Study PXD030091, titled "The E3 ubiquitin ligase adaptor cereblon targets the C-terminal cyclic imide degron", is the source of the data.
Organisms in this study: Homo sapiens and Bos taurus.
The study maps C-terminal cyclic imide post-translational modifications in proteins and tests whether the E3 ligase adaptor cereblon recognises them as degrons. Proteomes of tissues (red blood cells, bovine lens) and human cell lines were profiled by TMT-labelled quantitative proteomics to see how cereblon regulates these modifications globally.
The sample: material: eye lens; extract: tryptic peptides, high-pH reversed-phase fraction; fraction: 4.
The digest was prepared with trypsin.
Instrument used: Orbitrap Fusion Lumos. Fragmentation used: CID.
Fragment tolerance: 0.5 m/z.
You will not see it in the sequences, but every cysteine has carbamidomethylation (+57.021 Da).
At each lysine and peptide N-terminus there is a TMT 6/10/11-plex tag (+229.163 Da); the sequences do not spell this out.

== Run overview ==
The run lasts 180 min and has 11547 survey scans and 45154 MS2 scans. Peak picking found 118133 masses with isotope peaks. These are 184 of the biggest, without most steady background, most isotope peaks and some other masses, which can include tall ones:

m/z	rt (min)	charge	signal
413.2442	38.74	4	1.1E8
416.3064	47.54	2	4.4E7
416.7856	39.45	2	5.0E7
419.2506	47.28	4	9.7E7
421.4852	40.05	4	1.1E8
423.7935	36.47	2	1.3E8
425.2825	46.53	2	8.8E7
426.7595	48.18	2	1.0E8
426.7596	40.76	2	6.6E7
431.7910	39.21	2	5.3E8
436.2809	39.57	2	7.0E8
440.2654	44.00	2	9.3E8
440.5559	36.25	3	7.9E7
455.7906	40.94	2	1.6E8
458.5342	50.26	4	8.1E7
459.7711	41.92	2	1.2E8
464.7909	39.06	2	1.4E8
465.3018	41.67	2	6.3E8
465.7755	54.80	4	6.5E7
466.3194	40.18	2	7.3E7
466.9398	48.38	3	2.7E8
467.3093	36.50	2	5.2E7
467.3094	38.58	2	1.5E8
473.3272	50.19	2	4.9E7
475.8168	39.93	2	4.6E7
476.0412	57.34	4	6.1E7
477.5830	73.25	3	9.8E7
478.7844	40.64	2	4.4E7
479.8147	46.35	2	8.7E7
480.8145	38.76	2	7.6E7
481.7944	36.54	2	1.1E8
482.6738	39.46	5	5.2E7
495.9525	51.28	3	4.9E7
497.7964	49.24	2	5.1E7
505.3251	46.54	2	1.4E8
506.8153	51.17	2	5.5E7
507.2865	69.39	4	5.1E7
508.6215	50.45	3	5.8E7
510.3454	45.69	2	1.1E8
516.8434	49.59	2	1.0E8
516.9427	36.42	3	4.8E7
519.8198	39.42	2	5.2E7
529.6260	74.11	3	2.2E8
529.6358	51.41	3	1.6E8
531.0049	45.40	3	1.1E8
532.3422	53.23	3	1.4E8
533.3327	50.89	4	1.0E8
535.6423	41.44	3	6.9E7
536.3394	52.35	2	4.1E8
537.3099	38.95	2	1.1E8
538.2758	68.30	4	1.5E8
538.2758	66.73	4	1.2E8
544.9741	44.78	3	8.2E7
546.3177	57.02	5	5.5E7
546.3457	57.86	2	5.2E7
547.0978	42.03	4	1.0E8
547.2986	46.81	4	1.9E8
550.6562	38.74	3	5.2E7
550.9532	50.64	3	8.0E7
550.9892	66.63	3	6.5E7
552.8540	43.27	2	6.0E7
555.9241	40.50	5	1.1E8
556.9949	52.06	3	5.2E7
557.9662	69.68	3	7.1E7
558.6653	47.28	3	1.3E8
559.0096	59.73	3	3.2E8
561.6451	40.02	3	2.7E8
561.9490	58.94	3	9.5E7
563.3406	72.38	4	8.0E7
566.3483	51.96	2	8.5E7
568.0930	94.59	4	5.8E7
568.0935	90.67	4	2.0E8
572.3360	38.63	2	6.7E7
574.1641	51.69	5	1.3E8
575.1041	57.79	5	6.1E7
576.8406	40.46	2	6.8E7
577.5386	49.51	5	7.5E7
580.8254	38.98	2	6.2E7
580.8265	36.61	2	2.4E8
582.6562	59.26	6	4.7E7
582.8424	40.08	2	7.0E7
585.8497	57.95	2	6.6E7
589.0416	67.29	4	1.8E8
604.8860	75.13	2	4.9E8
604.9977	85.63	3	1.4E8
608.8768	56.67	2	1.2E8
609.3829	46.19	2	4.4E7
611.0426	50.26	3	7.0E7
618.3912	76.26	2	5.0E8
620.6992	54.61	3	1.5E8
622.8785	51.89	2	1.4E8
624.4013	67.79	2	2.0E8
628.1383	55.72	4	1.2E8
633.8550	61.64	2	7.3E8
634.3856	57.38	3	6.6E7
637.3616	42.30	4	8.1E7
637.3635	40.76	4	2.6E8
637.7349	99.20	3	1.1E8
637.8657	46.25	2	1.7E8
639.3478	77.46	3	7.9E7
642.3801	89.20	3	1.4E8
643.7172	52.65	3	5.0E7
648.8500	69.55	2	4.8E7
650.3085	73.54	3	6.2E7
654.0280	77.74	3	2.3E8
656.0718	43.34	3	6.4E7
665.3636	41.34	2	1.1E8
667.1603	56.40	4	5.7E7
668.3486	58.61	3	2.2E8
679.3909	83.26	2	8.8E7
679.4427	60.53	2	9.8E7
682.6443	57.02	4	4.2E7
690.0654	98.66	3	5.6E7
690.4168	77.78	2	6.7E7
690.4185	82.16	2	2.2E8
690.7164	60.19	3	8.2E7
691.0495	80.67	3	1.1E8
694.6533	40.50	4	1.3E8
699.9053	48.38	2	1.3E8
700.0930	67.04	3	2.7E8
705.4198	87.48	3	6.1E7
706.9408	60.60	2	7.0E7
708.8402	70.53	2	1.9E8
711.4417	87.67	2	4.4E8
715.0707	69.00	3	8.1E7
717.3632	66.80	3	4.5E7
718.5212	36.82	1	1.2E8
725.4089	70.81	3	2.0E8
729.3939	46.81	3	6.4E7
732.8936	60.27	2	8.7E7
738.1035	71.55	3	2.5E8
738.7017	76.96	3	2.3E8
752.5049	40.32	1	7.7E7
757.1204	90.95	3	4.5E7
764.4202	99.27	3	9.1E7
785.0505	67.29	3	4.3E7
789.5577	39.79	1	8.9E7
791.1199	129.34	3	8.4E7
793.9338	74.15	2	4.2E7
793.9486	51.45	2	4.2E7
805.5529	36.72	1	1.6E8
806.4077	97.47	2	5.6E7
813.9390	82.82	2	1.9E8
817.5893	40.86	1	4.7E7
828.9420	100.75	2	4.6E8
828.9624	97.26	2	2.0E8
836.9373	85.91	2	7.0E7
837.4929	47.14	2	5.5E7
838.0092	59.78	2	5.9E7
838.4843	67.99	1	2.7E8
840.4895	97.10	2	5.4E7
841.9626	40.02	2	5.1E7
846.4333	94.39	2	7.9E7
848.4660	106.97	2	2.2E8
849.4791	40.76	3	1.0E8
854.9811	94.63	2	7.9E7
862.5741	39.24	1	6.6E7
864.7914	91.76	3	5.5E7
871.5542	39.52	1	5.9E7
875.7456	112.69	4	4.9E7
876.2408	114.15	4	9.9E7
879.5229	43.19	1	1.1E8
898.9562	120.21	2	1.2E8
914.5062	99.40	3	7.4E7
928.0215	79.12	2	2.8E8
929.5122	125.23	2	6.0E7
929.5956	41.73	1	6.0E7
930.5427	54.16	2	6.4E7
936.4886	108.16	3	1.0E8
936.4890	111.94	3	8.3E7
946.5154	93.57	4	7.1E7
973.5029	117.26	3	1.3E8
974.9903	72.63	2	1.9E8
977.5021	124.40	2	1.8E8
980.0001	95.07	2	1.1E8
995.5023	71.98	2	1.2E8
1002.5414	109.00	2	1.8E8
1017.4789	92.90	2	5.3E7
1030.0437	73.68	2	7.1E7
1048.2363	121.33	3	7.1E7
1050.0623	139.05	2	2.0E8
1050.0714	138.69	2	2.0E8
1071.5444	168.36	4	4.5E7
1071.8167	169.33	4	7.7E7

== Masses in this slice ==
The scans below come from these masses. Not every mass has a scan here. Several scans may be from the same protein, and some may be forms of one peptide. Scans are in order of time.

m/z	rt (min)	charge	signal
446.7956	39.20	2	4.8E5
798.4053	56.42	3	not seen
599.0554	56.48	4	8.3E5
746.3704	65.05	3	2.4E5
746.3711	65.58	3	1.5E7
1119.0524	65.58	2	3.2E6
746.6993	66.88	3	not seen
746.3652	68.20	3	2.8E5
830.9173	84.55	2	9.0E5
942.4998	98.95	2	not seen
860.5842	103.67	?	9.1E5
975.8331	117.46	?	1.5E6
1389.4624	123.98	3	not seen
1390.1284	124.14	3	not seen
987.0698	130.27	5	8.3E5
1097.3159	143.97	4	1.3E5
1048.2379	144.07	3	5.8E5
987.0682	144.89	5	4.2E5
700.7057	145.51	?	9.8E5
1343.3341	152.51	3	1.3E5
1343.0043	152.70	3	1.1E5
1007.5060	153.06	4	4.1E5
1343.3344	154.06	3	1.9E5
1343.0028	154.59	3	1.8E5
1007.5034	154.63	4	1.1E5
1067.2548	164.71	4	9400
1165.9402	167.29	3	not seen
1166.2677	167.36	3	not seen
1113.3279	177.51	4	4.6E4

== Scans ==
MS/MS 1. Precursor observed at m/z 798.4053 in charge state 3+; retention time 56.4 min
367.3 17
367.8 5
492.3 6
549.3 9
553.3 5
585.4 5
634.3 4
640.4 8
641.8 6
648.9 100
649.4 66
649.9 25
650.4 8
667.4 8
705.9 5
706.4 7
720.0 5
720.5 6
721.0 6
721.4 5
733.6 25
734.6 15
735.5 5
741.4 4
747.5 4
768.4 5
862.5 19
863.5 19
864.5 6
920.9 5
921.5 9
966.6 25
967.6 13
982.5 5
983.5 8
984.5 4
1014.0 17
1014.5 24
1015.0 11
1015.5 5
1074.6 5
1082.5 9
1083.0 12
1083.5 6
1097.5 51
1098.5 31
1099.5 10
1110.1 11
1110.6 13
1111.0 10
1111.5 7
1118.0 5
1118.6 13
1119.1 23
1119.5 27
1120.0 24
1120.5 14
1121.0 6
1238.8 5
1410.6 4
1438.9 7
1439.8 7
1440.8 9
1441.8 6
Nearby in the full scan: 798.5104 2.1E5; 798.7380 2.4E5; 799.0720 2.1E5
First choice: HWNEWDANQPQLQSVRR
How sure: secure, 99%
Explained peaks:
648.9 → y11++
1097.5 → b6
1098.5 → b6 isotope
966.6 → y8-NH3
367.3 → b1
1014.0 → y16++
967.6 → y8-NH3 isotope
1110.1 → b16++
921.5 → y15++
549.3 → b6++
667.4 → b3
983.5 → y8
641.8 → b8++
705.9 → b9++
553.3 → b2
768.4 → a4
741.4 → y6-NH3
1410.6 → b9
984.5 → y8 isotope

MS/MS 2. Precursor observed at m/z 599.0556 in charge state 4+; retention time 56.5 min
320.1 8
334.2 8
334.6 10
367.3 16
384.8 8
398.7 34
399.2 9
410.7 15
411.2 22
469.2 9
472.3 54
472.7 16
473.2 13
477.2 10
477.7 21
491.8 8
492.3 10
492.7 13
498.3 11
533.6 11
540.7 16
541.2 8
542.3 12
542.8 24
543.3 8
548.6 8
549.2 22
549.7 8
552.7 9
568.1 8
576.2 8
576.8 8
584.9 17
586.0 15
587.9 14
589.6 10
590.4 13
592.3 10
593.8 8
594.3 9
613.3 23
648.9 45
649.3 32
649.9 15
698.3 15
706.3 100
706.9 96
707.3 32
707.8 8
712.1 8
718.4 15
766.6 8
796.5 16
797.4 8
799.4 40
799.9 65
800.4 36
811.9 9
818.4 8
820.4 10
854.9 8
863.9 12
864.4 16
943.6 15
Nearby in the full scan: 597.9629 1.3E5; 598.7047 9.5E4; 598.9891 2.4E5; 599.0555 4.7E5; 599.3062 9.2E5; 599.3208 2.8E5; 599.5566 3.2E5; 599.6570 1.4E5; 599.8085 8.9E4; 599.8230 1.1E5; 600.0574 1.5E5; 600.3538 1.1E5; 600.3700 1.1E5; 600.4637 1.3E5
The same neutral mass as scan 1, at another charge and at about the same time. Recurring here: scan 1's b1, b6++ and y11++.
First choice: HWNEWDANQPQLQSVRR
How sure: secure, 99%
Explained peaks:
706.9 → y12++
648.9 → y11++
799.4 → y13++
398.7 → b4++
613.3 → y10++
549.2 → b6++
584.9 → b7++
796.5 → b4
367.3 → b1
863.9 → y14++
334.2 → b3++
797.4 → b4 isotope
491.8 → b5++
818.4 → b11++

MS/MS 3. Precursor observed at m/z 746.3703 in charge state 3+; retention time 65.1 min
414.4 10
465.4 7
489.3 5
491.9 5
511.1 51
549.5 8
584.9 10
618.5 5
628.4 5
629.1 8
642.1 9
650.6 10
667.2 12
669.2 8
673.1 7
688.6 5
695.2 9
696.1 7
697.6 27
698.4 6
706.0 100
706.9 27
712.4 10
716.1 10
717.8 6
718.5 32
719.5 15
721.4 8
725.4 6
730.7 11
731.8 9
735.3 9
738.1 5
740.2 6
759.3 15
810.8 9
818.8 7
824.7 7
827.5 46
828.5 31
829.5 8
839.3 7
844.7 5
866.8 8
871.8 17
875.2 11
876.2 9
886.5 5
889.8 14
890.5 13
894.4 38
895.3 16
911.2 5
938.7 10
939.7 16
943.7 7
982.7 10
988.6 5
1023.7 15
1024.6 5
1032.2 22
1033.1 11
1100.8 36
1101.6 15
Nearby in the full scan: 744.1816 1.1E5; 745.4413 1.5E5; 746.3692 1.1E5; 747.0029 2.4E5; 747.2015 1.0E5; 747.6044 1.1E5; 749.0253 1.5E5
Relative to scan 2, the neutral mass is about 156.10 Da lighter. Shared peaks include that scan's b5++, b6++ and b7++. Shifted by that mass, divided by the ion's charge: that scan's y12++ to 628.4 (y11++ here), y13++ to 721.4 (y12++ here).
First choice: HWNEWDANQPQLQSVR
How sure: secure, 99%
Explained peaks:
706.0 → b9++
827.5 → y7
828.5 → y7 isotope
1032.2 → b15++
667.2 → b3
730.7 → y6
875.2 → b12++
414.4 → y7++
712.4 → y6-H2O or y12-H2O++
584.9 → b7++
982.7 → b14++ or b5
642.1 → b8++
549.5 → b6++
721.4 → y12++
628.4 → y11++
491.9 → b5++
489.3 → y4

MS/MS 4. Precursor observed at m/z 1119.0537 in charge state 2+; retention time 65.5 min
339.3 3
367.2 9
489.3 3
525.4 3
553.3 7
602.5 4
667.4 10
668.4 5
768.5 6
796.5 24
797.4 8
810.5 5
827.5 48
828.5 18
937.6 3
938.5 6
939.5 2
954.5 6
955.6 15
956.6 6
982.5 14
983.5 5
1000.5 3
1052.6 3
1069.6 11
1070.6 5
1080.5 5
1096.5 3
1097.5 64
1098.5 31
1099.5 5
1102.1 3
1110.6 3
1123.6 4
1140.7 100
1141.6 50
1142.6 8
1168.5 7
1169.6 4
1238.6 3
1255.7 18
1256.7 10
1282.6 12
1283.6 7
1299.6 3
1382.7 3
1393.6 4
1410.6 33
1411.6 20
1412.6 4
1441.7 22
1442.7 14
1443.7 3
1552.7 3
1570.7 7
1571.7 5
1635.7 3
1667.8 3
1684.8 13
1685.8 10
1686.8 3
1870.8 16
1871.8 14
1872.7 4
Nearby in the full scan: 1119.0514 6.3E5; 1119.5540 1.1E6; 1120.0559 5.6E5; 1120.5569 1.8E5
Same neutral mass as scan 3, in a different charge state and at about the same time. The peaks in common include that scan's b3, y4 and y7.
First choice: HWNEWDANQPQLQSVR
How sure: secure, 99%
Explained peaks:
1140.7 → y10
1097.5 → b6
1141.6 → y10 isotope
827.5 → y7
1410.6 → b9
1098.5 → b6 isotope
796.5 → b4
1441.7 → y12
1411.6 → b9 isotope
1255.7 → y11
828.5 → y7 isotope
1870.8 → y15
955.6 → y8
1442.7 → y12 isotope
982.5 → b5
1871.8 → y15 isotope
1684.8 → y14
1282.6 → b8
1069.6 → y9
667.4 → b3
1256.7 → y11 isotope
1685.8 → y14 isotope
367.2 → b1
797.4 → b4 isotope
1283.6 → b8 isotope
1570.7 → y13
1168.5 → b7
553.3 → b2
956.6 → y8 isotope
954.5 → a5
768.5 → a4
938.5 → y8-NH3
1080.5 → b6-NH3
810.5 → y7-NH3
668.4 → b3 isotope
983.5 → b5 isotope
1571.7 → y13 isotope
1070.6 → y9 isotope
1169.6 → b7 isotope
1393.6 → b9-NH3
1123.6 → y10-NH3
602.5 → y5
1635.7 → b11
339.3 → a1
1238.6 → y11-NH3
1667.8 → y14-NH3
1052.6 → y9-NH3
489.3 → y4
1382.7 → a9
1552.7 → y13-H2O
937.6 → y8-H2O
525.4 → a2
939.5 → y8-NH3 isotope

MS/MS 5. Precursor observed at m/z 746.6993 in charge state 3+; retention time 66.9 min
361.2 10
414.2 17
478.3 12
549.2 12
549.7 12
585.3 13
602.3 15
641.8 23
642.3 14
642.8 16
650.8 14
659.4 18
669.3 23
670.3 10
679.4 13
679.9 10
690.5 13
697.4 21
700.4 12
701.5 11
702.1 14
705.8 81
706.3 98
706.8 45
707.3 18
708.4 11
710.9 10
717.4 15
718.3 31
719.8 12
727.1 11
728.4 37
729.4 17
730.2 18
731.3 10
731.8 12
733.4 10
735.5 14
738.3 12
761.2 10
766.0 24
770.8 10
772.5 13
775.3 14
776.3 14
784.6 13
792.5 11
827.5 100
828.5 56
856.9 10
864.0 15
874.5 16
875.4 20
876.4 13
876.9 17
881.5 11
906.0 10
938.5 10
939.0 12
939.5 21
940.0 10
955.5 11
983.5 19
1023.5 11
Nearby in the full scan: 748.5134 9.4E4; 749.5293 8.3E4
Relative to scan 4, this peptide measures about 0.98 Da heavier. Shared peaks include that scan's y5, y7 and y8.
First choice: HWN[+0.9840]EWDANQPQLQSVR
How sure: probable, 85%
Competing matches: HWNEWDAN[+0.9840]QPQLQSVR (outside chance, 10%)
The site of the modification is ambiguous.
Explained peaks, assuming the first:
827.5 → y7
706.3 → b9++
828.5 → y7 isotope
939.5 → b13++
875.4 → b12++
983.5 → b5
730.2 → y6
602.3 → y5
642.3 → b8++
585.3 → b7++ or y5-NH3
478.3 → y8++
549.7 → b6++
955.5 → y8
361.2 → y3
731.3 → y6 isotope

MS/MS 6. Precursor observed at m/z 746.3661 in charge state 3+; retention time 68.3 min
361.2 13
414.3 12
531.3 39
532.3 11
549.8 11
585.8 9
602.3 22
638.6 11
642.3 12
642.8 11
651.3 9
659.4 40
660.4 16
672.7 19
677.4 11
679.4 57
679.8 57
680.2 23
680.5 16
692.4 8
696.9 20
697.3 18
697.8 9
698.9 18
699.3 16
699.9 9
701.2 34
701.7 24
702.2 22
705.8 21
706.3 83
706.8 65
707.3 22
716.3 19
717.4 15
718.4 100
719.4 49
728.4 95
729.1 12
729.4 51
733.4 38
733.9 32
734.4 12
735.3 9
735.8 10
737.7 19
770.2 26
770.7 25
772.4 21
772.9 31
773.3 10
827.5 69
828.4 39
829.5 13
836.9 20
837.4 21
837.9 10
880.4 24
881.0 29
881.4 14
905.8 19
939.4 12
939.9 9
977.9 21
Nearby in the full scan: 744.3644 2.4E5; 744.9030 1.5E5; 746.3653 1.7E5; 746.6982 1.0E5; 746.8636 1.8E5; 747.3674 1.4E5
Relative to scan 5, the neutral mass is about 1.00 Da lighter. Shared peaks include that scan's b9++, y3, y5 and y7.
First choice: HWNEWDANQPQLQSVR
How sure: uncertain, 50%
Competing matches: none of these (uncertain, 50%)
Explained peaks:
706.3 → b9++
827.5 → y7
828.4 → y7 isotope
602.3 → y5
361.2 → y3

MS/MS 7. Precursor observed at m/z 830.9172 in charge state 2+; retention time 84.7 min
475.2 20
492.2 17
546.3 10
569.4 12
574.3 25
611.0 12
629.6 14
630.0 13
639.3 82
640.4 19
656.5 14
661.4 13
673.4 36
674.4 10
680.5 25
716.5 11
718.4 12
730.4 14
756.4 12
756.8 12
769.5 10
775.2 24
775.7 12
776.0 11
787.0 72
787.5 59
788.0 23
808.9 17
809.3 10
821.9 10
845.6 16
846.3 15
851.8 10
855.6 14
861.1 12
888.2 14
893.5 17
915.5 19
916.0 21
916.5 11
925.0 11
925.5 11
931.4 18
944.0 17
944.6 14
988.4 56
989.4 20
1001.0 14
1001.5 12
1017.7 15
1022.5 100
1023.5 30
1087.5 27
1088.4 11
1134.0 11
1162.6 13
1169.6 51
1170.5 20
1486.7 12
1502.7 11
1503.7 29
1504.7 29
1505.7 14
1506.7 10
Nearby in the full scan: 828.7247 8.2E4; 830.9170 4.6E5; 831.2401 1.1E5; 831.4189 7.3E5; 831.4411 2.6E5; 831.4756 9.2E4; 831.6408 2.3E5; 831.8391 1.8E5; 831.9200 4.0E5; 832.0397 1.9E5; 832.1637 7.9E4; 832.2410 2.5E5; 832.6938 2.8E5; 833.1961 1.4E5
First choice: GTWVGYEFPGYR
How sure: secure, 99%
Explained peaks:
1022.5 → b7
639.3 → y5
988.4 → y8
1169.6 → b8
673.4 → b4
1023.5 → b7 isotope
1087.5 → y9
574.3 → b3
989.4 → y8 isotope
1170.5 → b8 isotope
475.2 → y4-NH3
640.4 → y5 isotope
931.4 → y7
492.2 → y4
893.5 → b6
730.4 → b5
1486.7 → b11
1088.4 → y9 isotope
674.4 → b4 isotope
546.3 → a3
821.9 → prec-H2O++

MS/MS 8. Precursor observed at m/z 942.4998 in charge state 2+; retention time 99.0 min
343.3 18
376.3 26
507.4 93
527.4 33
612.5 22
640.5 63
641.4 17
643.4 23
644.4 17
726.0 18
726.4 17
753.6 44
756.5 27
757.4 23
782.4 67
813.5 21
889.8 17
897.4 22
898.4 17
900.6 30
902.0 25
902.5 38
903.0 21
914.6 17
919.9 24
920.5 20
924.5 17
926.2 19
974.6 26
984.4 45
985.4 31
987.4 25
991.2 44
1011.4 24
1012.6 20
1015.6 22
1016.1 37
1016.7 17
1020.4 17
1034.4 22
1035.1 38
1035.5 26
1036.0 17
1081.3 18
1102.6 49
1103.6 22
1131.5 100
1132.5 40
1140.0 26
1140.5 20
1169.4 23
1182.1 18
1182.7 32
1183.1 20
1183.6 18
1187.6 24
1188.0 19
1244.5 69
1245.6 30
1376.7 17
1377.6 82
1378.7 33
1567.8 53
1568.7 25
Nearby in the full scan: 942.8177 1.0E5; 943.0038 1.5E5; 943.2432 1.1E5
First choice: SPLIIFSDCDMK
How sure: secure, 99%
Explained peaks:
1131.5 → y7
507.4 → y2
1377.6 → b10
1244.5 → y8
782.4 → y4
640.5 → b4
1567.8 → y11
1102.6 → b8
984.4 → y6
753.6 → b5
1132.5 → y7 isotope
527.4 → b3
1378.7 → b10 isotope
985.4 → y6 isotope
1245.6 → y8 isotope
900.6 → b6
376.3 → y1
1568.7 → y11 isotope
1103.6 → b8 isotope
612.5 → a4
897.4 → y5
641.4 → b4 isotope

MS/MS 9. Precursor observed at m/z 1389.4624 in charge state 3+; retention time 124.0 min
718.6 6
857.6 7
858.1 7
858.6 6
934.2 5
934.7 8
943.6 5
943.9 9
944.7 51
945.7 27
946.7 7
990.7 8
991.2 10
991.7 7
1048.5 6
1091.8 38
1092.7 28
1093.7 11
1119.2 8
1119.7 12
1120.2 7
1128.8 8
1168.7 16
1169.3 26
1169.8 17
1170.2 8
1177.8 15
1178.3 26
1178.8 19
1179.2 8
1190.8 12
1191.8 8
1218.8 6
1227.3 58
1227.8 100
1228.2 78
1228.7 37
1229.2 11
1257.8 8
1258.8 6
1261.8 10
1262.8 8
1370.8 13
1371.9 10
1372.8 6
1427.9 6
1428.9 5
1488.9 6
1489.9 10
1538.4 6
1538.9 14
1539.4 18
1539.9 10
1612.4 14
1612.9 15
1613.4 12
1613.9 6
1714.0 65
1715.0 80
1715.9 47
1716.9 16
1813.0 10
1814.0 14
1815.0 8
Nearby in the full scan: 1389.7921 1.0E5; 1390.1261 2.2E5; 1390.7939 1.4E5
First choice: IKQDSNLIGPEGGVLSSTVVPQVQAVFPEGALTK
How sure: probable, 90%
Explained peaks:
1715.0 → y14 isotope
1714.0 → y14
1227.3 → b20++
944.7 → y7
1091.8 → y8
1092.7 → y8 isotope
945.7 → y7 isotope
1168.7 → b19-H2O++
1177.8 → b19++
1538.9 → b26++
1814.0 → y15 isotope
1370.8 → b8
1190.8 → y9
1813.0 → y15
1261.8 → y10
1371.9 → b8 isotope
943.9 → b4
990.7 → b15++
1257.8 → b7
1262.8 → y10 isotope
1191.8 → y9 isotope
1119.2 → b18-H2O++
857.6 → y14++
1427.9 → b9
1258.8 → b7 isotope
718.6 → y5
934.2 → b14++
1428.9 → b9 isotope

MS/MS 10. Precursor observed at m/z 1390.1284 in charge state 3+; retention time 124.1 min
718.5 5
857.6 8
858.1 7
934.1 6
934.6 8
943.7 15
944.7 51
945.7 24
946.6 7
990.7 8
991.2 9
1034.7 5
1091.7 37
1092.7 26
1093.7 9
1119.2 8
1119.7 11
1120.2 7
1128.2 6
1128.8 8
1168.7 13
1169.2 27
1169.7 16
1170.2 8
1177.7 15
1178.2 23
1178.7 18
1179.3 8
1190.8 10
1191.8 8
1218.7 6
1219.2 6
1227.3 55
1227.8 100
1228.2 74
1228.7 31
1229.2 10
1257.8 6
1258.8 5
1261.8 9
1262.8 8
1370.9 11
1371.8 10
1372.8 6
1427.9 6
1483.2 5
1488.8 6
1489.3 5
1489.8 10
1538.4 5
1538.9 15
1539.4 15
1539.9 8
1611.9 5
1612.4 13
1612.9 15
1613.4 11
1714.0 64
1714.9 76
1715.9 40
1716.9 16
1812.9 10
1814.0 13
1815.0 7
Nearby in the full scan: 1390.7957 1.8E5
First choice: IKQDSNLIGPEGGVLSSTVVPQVQAVFPEGALTK at M+2
How sure: favoured, 65%
Competing matches: IKQDSN[+0.9840]LIGPEGGVLSSTVVPQVQAVFPEGALTK at M+1 (outside chance, 10%); IKQDSNLIGPEGGVLSSTVVPQ[+0.9840]VQAVFPEGALTK at M+1 (outside chance, 10%); none of these (outside chance, 15%)
The extra dalton could be deamidation or an isotope peak.
Explained peaks, assuming the first:
1714.9 → y14 isotope
1714.0 → y14
1227.3 → b20++
944.7 → y7
1091.7 → y8
1092.7 → y8 isotope
945.7 → y7 isotope
1538.9 → b26++
1177.7 → b19++
943.7 → b4
1168.7 → b19-H2O++
1814.0 → y15 isotope
1370.9 → b8
1371.8 → b8 isotope
1190.8 → y9
1812.9 → y15
1261.8 → y10
1191.8 → y9 isotope
990.7 → b15++
1262.8 → y10 isotope
857.6 → y14++
1119.2 → b18-H2O++
1128.2 → b18++
934.1 → b14++
1427.9 → b9
1257.8 → b7
1611.9 → b27++
718.5 → y5
1258.8 → b7 isotope

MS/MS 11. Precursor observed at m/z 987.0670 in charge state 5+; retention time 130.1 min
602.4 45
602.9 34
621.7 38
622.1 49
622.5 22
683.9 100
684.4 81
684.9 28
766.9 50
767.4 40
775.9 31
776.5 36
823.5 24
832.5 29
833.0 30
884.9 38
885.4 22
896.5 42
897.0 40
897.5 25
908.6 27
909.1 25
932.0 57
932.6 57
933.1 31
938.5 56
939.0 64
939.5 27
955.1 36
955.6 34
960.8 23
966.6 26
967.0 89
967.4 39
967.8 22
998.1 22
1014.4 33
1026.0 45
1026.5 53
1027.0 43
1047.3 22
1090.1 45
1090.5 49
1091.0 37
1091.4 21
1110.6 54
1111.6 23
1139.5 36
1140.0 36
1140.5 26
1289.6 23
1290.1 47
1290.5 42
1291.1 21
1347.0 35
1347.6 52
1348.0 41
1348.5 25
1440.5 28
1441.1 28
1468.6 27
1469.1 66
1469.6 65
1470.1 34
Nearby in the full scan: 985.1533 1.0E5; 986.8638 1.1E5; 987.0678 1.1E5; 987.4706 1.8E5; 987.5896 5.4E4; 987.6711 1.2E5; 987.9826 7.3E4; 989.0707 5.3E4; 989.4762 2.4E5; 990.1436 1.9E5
First choice: HSDDNGQNHLEGQMNFNADSSQHKDENTDIAENLYQK
How sure: uncertain, 60%
Competing matches: none of these (uncertain, 40%)
Explained peaks:
684.4 → b4
932.0 → b23+++
1290.1 → y18++
897.0 → b14++
767.4 → b12++
1347.0 → y19++ or b32+++
1047.3 → y23+++

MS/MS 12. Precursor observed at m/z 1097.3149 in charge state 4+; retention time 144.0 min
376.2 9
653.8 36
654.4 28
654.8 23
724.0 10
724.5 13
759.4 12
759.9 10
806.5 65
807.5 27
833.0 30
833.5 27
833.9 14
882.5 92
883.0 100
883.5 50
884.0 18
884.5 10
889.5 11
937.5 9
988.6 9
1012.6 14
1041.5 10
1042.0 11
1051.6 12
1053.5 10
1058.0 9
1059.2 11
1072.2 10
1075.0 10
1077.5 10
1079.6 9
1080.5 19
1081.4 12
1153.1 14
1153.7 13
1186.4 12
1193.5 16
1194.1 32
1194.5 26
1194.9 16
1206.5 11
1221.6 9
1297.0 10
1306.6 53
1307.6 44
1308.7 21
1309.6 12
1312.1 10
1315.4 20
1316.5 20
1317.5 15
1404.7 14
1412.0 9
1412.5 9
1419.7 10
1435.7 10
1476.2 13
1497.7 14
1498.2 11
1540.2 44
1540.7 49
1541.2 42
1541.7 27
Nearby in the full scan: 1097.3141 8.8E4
First choice: KIGYNPDTVAFVPISGWN[+0.9840]GDDMLEPSANMPWFK at M+1
How sure: favoured, 80%
Competing matches: KIGYNPDTVAFVPISGWNGDDMLEPSANMPWFK at M+2 (outside chance, 5%); KIGYN[+0.9840]PDTVAFVPISGWNGDDMLEPSANMPWFK at M+1 (outside chance, 5%)
The extra dalton could be deamidation or an isotope peak.
Explained peaks, assuming the first:
882.5 → b12++
806.5 → y4
1306.6 → y9
1540.7 → b24++
1307.6 → y9 isotope
653.8 → y9++
833.0 → b11++
807.5 → y4 isotope
1153.1 → b17++
1476.2 → b23++
759.4 → b10++
1051.6 → y6
1206.5 → y19++
1042.0 → y16++
724.0 → b9++
1419.7 → b22++
1435.7 → y10
1312.1 → y21++
376.2 → y1
937.5 → y5

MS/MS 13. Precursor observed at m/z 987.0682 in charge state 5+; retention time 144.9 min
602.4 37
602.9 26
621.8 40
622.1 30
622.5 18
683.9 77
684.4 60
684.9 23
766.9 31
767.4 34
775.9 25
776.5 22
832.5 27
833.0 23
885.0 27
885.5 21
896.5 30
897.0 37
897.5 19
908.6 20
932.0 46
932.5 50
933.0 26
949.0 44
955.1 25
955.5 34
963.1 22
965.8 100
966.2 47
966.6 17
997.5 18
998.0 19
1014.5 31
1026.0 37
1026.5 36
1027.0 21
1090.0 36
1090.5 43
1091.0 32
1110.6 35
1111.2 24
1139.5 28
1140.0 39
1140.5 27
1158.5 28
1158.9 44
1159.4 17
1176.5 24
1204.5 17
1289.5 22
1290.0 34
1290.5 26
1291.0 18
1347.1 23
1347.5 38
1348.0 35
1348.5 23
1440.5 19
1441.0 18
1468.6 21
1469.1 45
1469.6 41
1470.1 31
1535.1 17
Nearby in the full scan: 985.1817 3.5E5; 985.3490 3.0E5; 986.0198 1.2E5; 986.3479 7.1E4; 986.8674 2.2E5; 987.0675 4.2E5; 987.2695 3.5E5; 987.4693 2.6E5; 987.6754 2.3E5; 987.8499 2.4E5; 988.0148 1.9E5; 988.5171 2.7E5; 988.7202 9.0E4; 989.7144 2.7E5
First choice: HSDDNGQNHLEGQMNFNADSSQHKDENTDIAENLYQK
How sure: uncertain, 60%
Competing matches: PKAQAEEEDEDEVSMKGRPPPTPLFGDDDDDDDIDWLG (outside chance, 10%); none of these (outside chance, 30%)
The fragments do not clearly separate these candidates.
Explained peaks, assuming the first:
684.4 → b4
932.0 → b23+++
897.0 → b14++
767.4 → b12++
1290.0 → y18++
1111.2 → b18-H2O++
1347.1 → y19++ or b32+++

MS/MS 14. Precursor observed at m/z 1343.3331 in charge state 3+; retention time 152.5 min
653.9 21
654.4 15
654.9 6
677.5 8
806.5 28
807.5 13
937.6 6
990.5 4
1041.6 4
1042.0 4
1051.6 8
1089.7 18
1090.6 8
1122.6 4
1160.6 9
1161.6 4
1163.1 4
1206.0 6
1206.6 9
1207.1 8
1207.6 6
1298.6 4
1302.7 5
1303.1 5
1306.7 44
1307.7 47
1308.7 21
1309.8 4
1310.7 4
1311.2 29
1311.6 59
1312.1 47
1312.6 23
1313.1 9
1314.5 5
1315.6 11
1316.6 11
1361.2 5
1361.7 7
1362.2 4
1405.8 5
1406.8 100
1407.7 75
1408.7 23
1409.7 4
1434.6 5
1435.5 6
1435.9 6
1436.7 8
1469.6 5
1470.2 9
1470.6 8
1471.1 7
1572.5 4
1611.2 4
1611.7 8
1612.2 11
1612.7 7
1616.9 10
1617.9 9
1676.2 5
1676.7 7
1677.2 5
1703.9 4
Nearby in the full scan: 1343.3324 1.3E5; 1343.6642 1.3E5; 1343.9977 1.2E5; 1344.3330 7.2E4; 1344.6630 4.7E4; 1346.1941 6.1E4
First choice: IGYNPDTVAFVPISGWN[+0.9840]GDDMLEPSANMPWFK
How sure: uncertain, 60%
Competing matches: IGYNPDTVAFVPISGWNGDDMLEPSANMPWFK at M+1 (outside chance, 20%); none of these (outside chance, 20%)
The extra dalton could be deamidation or an isotope peak.
Explained peaks, assuming the first:
1406.8 → b11
1407.7 → b11 isotope
1311.6 → y21++
1307.7 → b10
1306.7 → y9
806.5 → y4
653.9 → y9++
1308.7 → b10 isotope
1089.7 → b8
807.5 → y4 isotope
1612.2 → b28++
1616.9 → b13
1470.2 → y24++
1206.6 → y19++
1617.9 → b13 isotope
1160.6 → b9
677.5 → b4
1090.6 → b8 isotope
1051.6 → y6
1435.9 → y10
937.6 → y5
1676.2 → y28++
1361.2 → y22++
1302.7 → y21-H2O++
1434.6 → y23++
1161.6 → b9 isotope
990.5 → b7
1163.1 → y18++
1041.6 → y16++
1703.9 → b14
1122.6 → y7

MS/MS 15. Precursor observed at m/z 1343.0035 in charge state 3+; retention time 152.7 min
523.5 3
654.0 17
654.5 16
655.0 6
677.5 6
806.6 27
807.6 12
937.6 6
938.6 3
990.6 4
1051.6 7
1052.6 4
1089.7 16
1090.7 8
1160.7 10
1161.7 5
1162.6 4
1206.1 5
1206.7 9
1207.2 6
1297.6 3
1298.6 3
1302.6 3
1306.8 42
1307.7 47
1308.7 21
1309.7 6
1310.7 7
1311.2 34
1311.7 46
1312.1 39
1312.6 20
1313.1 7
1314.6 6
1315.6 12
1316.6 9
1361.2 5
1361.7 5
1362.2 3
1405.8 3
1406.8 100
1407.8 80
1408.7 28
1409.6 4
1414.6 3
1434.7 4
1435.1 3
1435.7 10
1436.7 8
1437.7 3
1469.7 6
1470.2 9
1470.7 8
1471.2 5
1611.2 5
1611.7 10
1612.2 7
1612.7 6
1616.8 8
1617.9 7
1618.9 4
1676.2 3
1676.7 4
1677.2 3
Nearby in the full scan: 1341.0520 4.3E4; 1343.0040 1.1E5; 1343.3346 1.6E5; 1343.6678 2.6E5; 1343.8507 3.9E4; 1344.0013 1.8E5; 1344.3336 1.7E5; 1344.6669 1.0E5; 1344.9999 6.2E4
First choice: IGYNPDTVAFVPISGWNGDDMLEPSANMPWFK
How sure: probable, 90%
Explained peaks:
1406.8 → b11
1407.8 → b11 isotope
1307.7 → b10
1306.8 → y9
1311.2 → y21++
806.6 → y4
1308.7 → b10 isotope
654.0 → y9++
1089.7 → b8
807.6 → y4 isotope
1435.7 → y10
1160.7 → b9
1611.7 → b28++
1470.2 → y24++
1090.7 → b8 isotope
1616.8 → b13
1436.7 → y10 isotope
1617.9 → b13 isotope
1051.6 → y6
677.5 → b4
937.6 → y5
1206.1 → y19++
1161.7 → b9 isotope
1052.6 → y6 isotope
990.6 → b7
523.5 → y2
938.6 → y5 isotope

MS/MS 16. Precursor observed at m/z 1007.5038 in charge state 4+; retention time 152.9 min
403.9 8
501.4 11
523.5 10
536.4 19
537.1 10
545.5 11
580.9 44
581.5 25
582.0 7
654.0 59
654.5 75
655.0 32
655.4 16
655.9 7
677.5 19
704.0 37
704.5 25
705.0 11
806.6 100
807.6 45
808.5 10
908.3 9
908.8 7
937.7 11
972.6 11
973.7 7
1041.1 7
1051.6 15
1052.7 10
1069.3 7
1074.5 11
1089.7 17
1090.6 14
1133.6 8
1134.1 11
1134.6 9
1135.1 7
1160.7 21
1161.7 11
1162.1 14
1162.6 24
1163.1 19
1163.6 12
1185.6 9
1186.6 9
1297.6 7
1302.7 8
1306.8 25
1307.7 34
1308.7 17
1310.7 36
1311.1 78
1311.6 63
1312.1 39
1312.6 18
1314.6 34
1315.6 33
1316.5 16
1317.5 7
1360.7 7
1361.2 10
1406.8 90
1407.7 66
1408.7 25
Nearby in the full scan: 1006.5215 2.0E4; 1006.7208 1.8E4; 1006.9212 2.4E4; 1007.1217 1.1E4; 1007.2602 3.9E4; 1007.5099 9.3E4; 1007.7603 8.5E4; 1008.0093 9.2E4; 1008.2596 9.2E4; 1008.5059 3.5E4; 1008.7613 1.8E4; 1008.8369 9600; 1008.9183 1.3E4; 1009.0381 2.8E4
Same neutral mass as scan 15, in a different charge state and at about the same time. Shared peaks include scan 15's b11, y2, y4, y5, y6, y9, y9++ and y21++.
First choice: IGYNPDTVAFVPISGWNGDDMLEPSANMPWFK
How sure: favoured, 80%
Competing matches: none of these (outside chance, 20%)
Explained peaks:
806.6 → y4
1406.8 → b11
1311.1 → y21++
1407.7 → b11 isotope
654.0 → y9++
807.6 → y4 isotope
580.9 → b9++
704.0 → b11++
1307.7 → b10
1306.8 → y9
1162.6 → y18++
1160.7 → b9
677.5 → b4
1308.7 → b10 isotope
1089.7 → b8
1051.6 → y6
1090.6 → b8 isotope
1161.7 → b9 isotope
972.6 → b7-H2O
1134.1 → y17++
937.7 → y5
545.5 → b3-H2O or b8++
523.5 → y2
1052.7 → y6 isotope
403.9 → y4++
973.7 → b7-H2O isotope
1360.7 → y22++
1041.1 → y16++

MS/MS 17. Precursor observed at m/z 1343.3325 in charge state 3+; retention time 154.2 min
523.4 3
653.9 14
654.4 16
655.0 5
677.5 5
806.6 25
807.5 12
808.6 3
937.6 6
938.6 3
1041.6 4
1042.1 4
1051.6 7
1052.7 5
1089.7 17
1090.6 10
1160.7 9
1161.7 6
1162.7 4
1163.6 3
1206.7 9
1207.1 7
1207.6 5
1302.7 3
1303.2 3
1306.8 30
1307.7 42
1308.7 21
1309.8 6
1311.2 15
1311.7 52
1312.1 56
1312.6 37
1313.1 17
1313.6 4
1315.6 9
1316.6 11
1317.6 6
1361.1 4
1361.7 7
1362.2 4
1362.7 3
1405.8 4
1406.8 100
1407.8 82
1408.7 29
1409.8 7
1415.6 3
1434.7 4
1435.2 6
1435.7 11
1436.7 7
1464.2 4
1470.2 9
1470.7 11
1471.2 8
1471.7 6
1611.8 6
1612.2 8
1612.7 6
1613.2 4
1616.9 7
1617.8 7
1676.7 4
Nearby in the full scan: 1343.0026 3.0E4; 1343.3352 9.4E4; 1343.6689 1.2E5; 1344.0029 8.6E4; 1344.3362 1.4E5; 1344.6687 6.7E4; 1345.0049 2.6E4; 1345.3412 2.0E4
Against scan 15, the neutral mass is about 0.99 Da heavier. The peaks in common include that scan's y4, y5, y6, y9, y9++, y10, y21++ and y24++.
First choice: IGYNPDTVAFVPISGWN[+0.9840]GDDMLEPSANMPWFK
How sure: probable, 85%
Competing matches: none of these (outside chance, 15%)
Explained peaks:
1406.8 → b11
1407.8 → b11 isotope
1311.7 → y21++
1307.7 → b10
1306.8 → y9
806.6 → y4
1308.7 → b10 isotope
1089.7 → b8
653.9 → y9++
807.5 → y4 isotope
1435.7 → y10
1090.6 → b8 isotope
1470.2 → y24++
1206.7 → y19++
1160.7 → b9
1617.8 → b13 isotope
1436.7 → y10 isotope
1616.9 → b13
1051.6 → y6
1611.8 → b28++
937.6 → y5
1161.7 → b9 isotope
677.5 → b4
1052.7 → y6 isotope
1361.1 → y22++
1041.6 → y16++
1302.7 → y21-H2O++
938.6 → y5 isotope
523.4 → y2

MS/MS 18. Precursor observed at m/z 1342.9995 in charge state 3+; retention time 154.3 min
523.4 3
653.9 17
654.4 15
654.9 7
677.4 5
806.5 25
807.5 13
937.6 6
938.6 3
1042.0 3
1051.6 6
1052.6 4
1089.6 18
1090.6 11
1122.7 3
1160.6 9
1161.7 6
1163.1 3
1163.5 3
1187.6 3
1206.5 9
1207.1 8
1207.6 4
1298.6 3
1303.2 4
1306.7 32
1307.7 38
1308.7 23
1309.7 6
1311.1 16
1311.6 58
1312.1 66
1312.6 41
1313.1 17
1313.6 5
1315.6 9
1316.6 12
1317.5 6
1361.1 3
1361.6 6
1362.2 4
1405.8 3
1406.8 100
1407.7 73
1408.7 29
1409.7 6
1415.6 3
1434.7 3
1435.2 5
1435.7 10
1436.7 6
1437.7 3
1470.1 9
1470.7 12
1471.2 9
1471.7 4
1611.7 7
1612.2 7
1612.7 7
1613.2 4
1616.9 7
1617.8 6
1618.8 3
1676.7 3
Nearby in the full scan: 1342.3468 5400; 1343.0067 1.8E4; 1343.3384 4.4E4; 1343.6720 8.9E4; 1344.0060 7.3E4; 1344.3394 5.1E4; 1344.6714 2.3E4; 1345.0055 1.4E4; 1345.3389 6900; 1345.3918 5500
The same precursor as scan 15, but 2 min later. Recurring here: scan 15's y5, y6, y9, y9++, y10, y19++, y21++ and y24++.
First choice: IGYNPDTVAFVPISGWNGDDMLEPSANMPWFK
How sure: probable, 90%
Explained peaks:
1406.8 → b11
1407.7 → b11 isotope
1311.6 → y21++
1307.7 → b10
1306.7 → y9
806.5 → y4
1308.7 → b10 isotope
1089.6 → b8
653.9 → y9++
807.5 → y4 isotope
1090.6 → b8 isotope
1435.7 → y10
1470.1 → y24++
1160.6 → b9
1206.5 → y19++
1616.9 → b13
1617.8 → b13 isotope
937.6 → y5
1436.7 → y10 isotope
1051.6 → y6
1161.7 → b9 isotope
677.4 → b4
1052.6 → y6 isotope
523.4 → y2
1122.7 → y7
938.6 → y5 isotope

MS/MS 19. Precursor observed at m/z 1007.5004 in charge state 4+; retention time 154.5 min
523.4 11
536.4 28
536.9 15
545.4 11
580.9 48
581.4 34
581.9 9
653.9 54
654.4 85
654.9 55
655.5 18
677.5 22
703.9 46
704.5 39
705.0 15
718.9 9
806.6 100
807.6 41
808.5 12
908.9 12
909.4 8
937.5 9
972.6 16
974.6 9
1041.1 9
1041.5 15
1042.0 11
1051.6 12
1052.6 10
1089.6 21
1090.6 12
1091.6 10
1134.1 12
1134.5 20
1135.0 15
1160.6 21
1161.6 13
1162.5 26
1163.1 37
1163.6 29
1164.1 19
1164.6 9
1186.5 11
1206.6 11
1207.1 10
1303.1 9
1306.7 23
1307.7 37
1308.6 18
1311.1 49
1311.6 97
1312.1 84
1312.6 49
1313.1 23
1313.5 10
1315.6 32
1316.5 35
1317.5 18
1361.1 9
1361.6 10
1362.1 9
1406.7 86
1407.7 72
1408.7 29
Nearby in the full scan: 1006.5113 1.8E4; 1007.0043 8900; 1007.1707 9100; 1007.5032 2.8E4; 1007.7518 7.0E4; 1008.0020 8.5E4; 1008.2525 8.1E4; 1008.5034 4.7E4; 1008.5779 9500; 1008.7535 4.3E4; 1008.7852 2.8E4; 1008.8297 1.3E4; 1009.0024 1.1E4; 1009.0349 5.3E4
The same neutral mass as scan 18, in a different charge state and at about the same time. Recurring here: scan 18's b11, y2, y4, y5, y6, y9, y9++ and y21++.
First choice: IGYNPDTVAFVPISGWNGDDMLEPSANMPWFK
How sure: probable, 90%
Explained peaks:
806.6 → y4
1311.6 → y21++
1406.7 → b11
1407.7 → b11 isotope
653.9 → y9++
807.6 → y4 isotope
1307.7 → b10
1162.5 → y18++
1306.7 → y9
677.5 → b4
1160.6 → b9
1089.6 → b8
1134.5 → y17++
1308.6 → b10 isotope
972.6 → b7-H2O
1161.6 → b9 isotope
1051.6 → y6
1090.6 → b8 isotope
523.4 → y2
545.4 → b3-H2O or b8++
1041.1 → y16++
937.5 → y5
1361.1 → b23++ or y22++

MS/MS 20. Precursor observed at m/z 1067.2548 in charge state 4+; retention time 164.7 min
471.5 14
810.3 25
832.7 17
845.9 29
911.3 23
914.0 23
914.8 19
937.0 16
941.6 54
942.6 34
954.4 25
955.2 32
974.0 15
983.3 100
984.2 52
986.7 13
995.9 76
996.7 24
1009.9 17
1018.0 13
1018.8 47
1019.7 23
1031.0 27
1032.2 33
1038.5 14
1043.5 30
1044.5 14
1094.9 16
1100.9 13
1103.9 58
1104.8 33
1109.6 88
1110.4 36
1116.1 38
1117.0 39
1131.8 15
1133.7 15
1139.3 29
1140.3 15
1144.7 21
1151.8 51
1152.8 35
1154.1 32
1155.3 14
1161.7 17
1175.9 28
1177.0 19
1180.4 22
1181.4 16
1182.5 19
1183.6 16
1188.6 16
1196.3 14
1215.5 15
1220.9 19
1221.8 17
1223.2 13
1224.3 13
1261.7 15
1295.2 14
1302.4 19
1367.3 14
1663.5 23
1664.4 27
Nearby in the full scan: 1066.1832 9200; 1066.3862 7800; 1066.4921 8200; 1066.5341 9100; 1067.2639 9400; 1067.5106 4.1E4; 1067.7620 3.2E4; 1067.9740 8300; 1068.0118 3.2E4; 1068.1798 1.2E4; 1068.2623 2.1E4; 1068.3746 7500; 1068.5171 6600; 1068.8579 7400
First choice: WDIDTSWQCLEYYAGLAGSMAGEHIQLPGGSFGYTR
How sure: probable, 90%
Explained peaks:
983.3 → y19++
1103.9 → y22++
941.6 → y9
1151.8 → b17++
1018.8 → y20++
942.6 → y9 isotope
1139.3 → y23++
954.4 → y18++
1663.5 → b27++
1180.4 → b18++
1302.4 → y25++
1220.9 → y24++
1182.5 → y11
1183.6 → y11 isotope
974.0 → y19-H2O++
1261.7 → b8
471.5 → y9++

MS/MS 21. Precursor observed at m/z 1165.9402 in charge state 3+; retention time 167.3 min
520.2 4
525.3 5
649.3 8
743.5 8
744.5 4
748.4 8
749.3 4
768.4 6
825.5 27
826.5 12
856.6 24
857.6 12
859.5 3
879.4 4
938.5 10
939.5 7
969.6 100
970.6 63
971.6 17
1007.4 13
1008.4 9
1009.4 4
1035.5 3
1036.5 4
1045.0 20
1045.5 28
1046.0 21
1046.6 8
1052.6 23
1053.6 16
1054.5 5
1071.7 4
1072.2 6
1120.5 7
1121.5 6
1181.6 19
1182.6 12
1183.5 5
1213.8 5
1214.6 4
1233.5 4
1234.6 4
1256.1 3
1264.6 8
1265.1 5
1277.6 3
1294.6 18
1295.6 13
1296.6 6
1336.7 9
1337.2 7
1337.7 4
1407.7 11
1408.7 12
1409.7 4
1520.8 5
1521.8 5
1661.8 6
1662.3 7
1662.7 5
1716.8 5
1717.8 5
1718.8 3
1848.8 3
First choice: ALQSNIIPFCDEVMQLLLENLGNENVHR
How sure: uncertain, 45%
Competing matches: ALQSNILPFCDEVMQLLLENLGNENVHR (uncertain, 45%)
Leucine and isoleucine cannot be told apart here.
Explained peaks, assuming the first:
969.6 → b7
970.6 → b7 isotope
856.6 → b6
1052.6 → y9
1045.0 → b16++
1181.6 → y10
1294.6 → y11
1053.6 → y9 isotope
1295.6 → y11 isotope
1182.6 → y10 isotope
857.6 → b6 isotope
1408.7 → y12 isotope
1407.7 → y12
938.5 → y8
1336.7 → b21++
1264.6 → y21++
743.5 → b5
939.5 → y8 isotope
768.4 → y6
1717.8 → b13 isotope
1213.8 → b9
1716.8 → b13
1521.8 → y13 isotope
1520.8 → y13
744.5 → b5 isotope
1214.6 → b9 isotope
1277.6 → y11-NH3
1035.5 → y9-NH3

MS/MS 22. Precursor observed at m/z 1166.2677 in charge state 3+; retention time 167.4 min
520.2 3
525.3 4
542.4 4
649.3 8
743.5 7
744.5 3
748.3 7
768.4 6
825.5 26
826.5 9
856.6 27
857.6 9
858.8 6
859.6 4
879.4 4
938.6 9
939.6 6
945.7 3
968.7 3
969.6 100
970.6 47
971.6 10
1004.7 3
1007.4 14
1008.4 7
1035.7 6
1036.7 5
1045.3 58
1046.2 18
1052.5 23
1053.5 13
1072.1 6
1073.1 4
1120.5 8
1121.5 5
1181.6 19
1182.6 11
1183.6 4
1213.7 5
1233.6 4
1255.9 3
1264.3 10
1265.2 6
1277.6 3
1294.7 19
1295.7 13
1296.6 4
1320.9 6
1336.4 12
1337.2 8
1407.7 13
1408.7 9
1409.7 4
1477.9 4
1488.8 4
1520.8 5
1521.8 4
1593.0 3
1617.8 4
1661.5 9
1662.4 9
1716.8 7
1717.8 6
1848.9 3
First choice: ALQSNIIPFCDEVMQLLLENLGNENVHR at M+1
How sure: probable, 90%
Explained peaks:
969.6 → b7
1045.3 → b16++
970.6 → b7 isotope
856.6 → b6
825.5 → y7
1052.5 → y9
1294.7 → y11
1181.6 → y10
1295.7 → y11 isotope
1407.7 → y12
1053.5 → y9 isotope
1336.4 → b21++
1182.6 → y10 isotope
1264.3 → y21++
1661.5 → b27++
826.5 → y7 isotope
938.6 → y8
857.6 → b6 isotope
1408.7 → y12 isotope
743.5 → b5
1716.8 → b13
768.4 → y6
939.6 → y8 isotope
1717.8 → b13 isotope
1320.9 → y22++
1520.8 → y13
1213.7 → b9
1617.8 → b12
1488.8 → b11
1521.8 → y13 isotope
542.4 → b3
1277.6 → y11-NH3
744.5 → b5 isotope
1004.7 → y17++
1593.0 → b26++

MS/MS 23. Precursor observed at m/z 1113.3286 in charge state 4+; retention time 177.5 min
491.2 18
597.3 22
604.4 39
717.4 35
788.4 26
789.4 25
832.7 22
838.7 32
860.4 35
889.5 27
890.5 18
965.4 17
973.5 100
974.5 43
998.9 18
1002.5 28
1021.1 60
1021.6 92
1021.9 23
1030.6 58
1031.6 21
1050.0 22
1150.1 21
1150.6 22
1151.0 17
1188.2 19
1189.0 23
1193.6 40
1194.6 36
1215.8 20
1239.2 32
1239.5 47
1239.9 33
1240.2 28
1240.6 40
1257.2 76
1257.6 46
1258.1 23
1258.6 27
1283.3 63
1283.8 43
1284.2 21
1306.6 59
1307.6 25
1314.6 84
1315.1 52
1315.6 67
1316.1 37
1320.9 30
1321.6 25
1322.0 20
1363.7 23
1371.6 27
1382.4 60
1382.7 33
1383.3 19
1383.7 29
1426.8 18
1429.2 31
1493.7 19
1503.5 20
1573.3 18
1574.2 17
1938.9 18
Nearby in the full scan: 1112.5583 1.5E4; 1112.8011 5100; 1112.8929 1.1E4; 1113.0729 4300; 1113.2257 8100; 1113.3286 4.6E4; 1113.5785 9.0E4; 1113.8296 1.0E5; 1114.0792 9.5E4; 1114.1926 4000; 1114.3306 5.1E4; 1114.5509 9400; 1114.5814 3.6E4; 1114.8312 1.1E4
First choice: ESTLEAIGYICQDIDPEQLQDKSNEILTAIIQGMR
How sure: secure, 99%
Explained peaks:
973.5 → b7
1314.6 → y21++
1257.2 → y20++
1306.6 → b10
1030.6 → b8
974.5 → b7 isotope
1193.6 → b9
604.4 → y5
1194.6 → b9 isotope
860.4 → b6
717.4 → y6
838.7 → y20+++
1429.2 → y23++
1002.5 → y9
1371.6 → y22++
889.5 → y8
788.4 → y7
1307.6 → b10 isotope
597.3 → b9++
1031.6 → b8 isotope
1503.5 → b22++
491.2 → y4
1573.3 → y25++
890.5 → y8 isotope

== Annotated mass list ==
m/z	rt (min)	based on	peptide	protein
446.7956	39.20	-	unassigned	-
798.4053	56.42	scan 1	HWNEWDANQPQLQSVRR	CRYBB3
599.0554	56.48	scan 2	HWNEWDANQPQLQSVRR	CRYBB3
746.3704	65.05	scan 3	HWNEWDANQPQLQSVR	CRYBB3
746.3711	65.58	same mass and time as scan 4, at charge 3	HWNEWDANQPQLQSVR	CRYBB3
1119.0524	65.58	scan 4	HWNEWDANQPQLQSVR	CRYBB3
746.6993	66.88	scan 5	HWN[+0.9840]EWDANQPQLQSVR (site uncertain)	CRYBB3
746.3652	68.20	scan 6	HWNEWDANQPQLQSVR (uncertain)	CRYBB3, if the peptide is right
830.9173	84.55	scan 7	GTWVGYEFPGYR	CRYBB3
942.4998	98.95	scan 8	SPLIIFSDCDMK	ALDH9A1
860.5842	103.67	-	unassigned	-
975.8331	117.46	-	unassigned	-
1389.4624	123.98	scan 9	IKQDSNLIGPEGGVLSSTVVPQVQAVFPEGALTK	ANK2
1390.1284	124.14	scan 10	IKQDSNLIGPEGGVLSSTVVPQVQAVFPEGALTK at M+2 (uncertain)	ANK2
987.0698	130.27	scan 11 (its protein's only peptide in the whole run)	HSDDNGQNHLEGQMNFNADSSQHKDENTDIAENLYQK (uncertain)	C1GALT1, if the peptide is right (rests on one peptide)
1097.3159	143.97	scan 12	KIGYNPDTVAFVPISGWN[+0.9840]GDDMLEPSANMPWFK at M+1 (uncertain)	EEF1A1 (or a close relative)
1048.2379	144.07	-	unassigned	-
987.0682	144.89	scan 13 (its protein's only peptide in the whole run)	HSDDNGQNHLEGQMNFNADSSQHKDENTDIAENLYQK (uncertain)	C1GALT1, if the peptide is right (rests on one peptide)
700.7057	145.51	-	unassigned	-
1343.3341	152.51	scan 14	IGYNPDTVAFVPISGWN[+0.9840]GDDMLEPSANMPWFK (uncertain)	EEF1A1 (or a close relative), if the peptide is right
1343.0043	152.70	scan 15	IGYNPDTVAFVPISGWNGDDMLEPSANMPWFK	EEF1A1 (or a close relative)
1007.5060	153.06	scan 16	IGYNPDTVAFVPISGWNGDDMLEPSANMPWFK (uncertain)	EEF1A1 (or a close relative), if the peptide is right
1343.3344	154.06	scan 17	IGYNPDTVAFVPISGWN[+0.9840]GDDMLEPSANMPWFK	EEF1A1 (or a close relative)
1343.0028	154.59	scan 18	IGYNPDTVAFVPISGWNGDDMLEPSANMPWFK	EEF1A1 (or a close relative)
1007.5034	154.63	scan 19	IGYNPDTVAFVPISGWNGDDMLEPSANMPWFK	EEF1A1 (or a close relative)
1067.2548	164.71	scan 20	WDIDTSWQCLEYYAGLAGSMAGEHIQLPGGSFGYTR	ALDH9A1
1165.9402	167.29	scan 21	ALQSNIIPFCDEVMQLLLENLGNENVHR (I or L uncertain)	KPNB1
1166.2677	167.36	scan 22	ALQSNIIPFCDEVMQLLLENLGNENVHR at M+1	KPNB1
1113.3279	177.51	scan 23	ESTLEAIGYICQDIDPEQLQDKSNEILTAIIQGMR	KPNB1

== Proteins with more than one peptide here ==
- Scans 1, 2, 3, 4, 5 and 7: 3 peptides of Beta-crystallin B3 (CRYBB3, P19141). These scans cover residues 156-167 and 180-196 of its 211 residues. Scan 6 may belong here too.
- Scans 8 and 20: 2 peptides of 4-trimethylaminobutyraldehyde dehydrogenase (ALDH9A1, Q2KJH9). These scans cover residues 108-143 and 259-270 of its 494 residues.
- Scans 12, 15, 17, 18 and 19: 2 peptides of Elongation factor 1-alpha 1 (EEF1A1, P68103). These scans cover residues 180-212 of its 462 residues. Each could also come from a close relative. Scans 14 and 16 may belong here too.
- Scans 21, 22 and 23: 2 peptides of Importin subunit beta-1 (KPNB1, Q14974, Homo sapiens). These scans cover residues 148-182 and 680-707 of its 876 residues.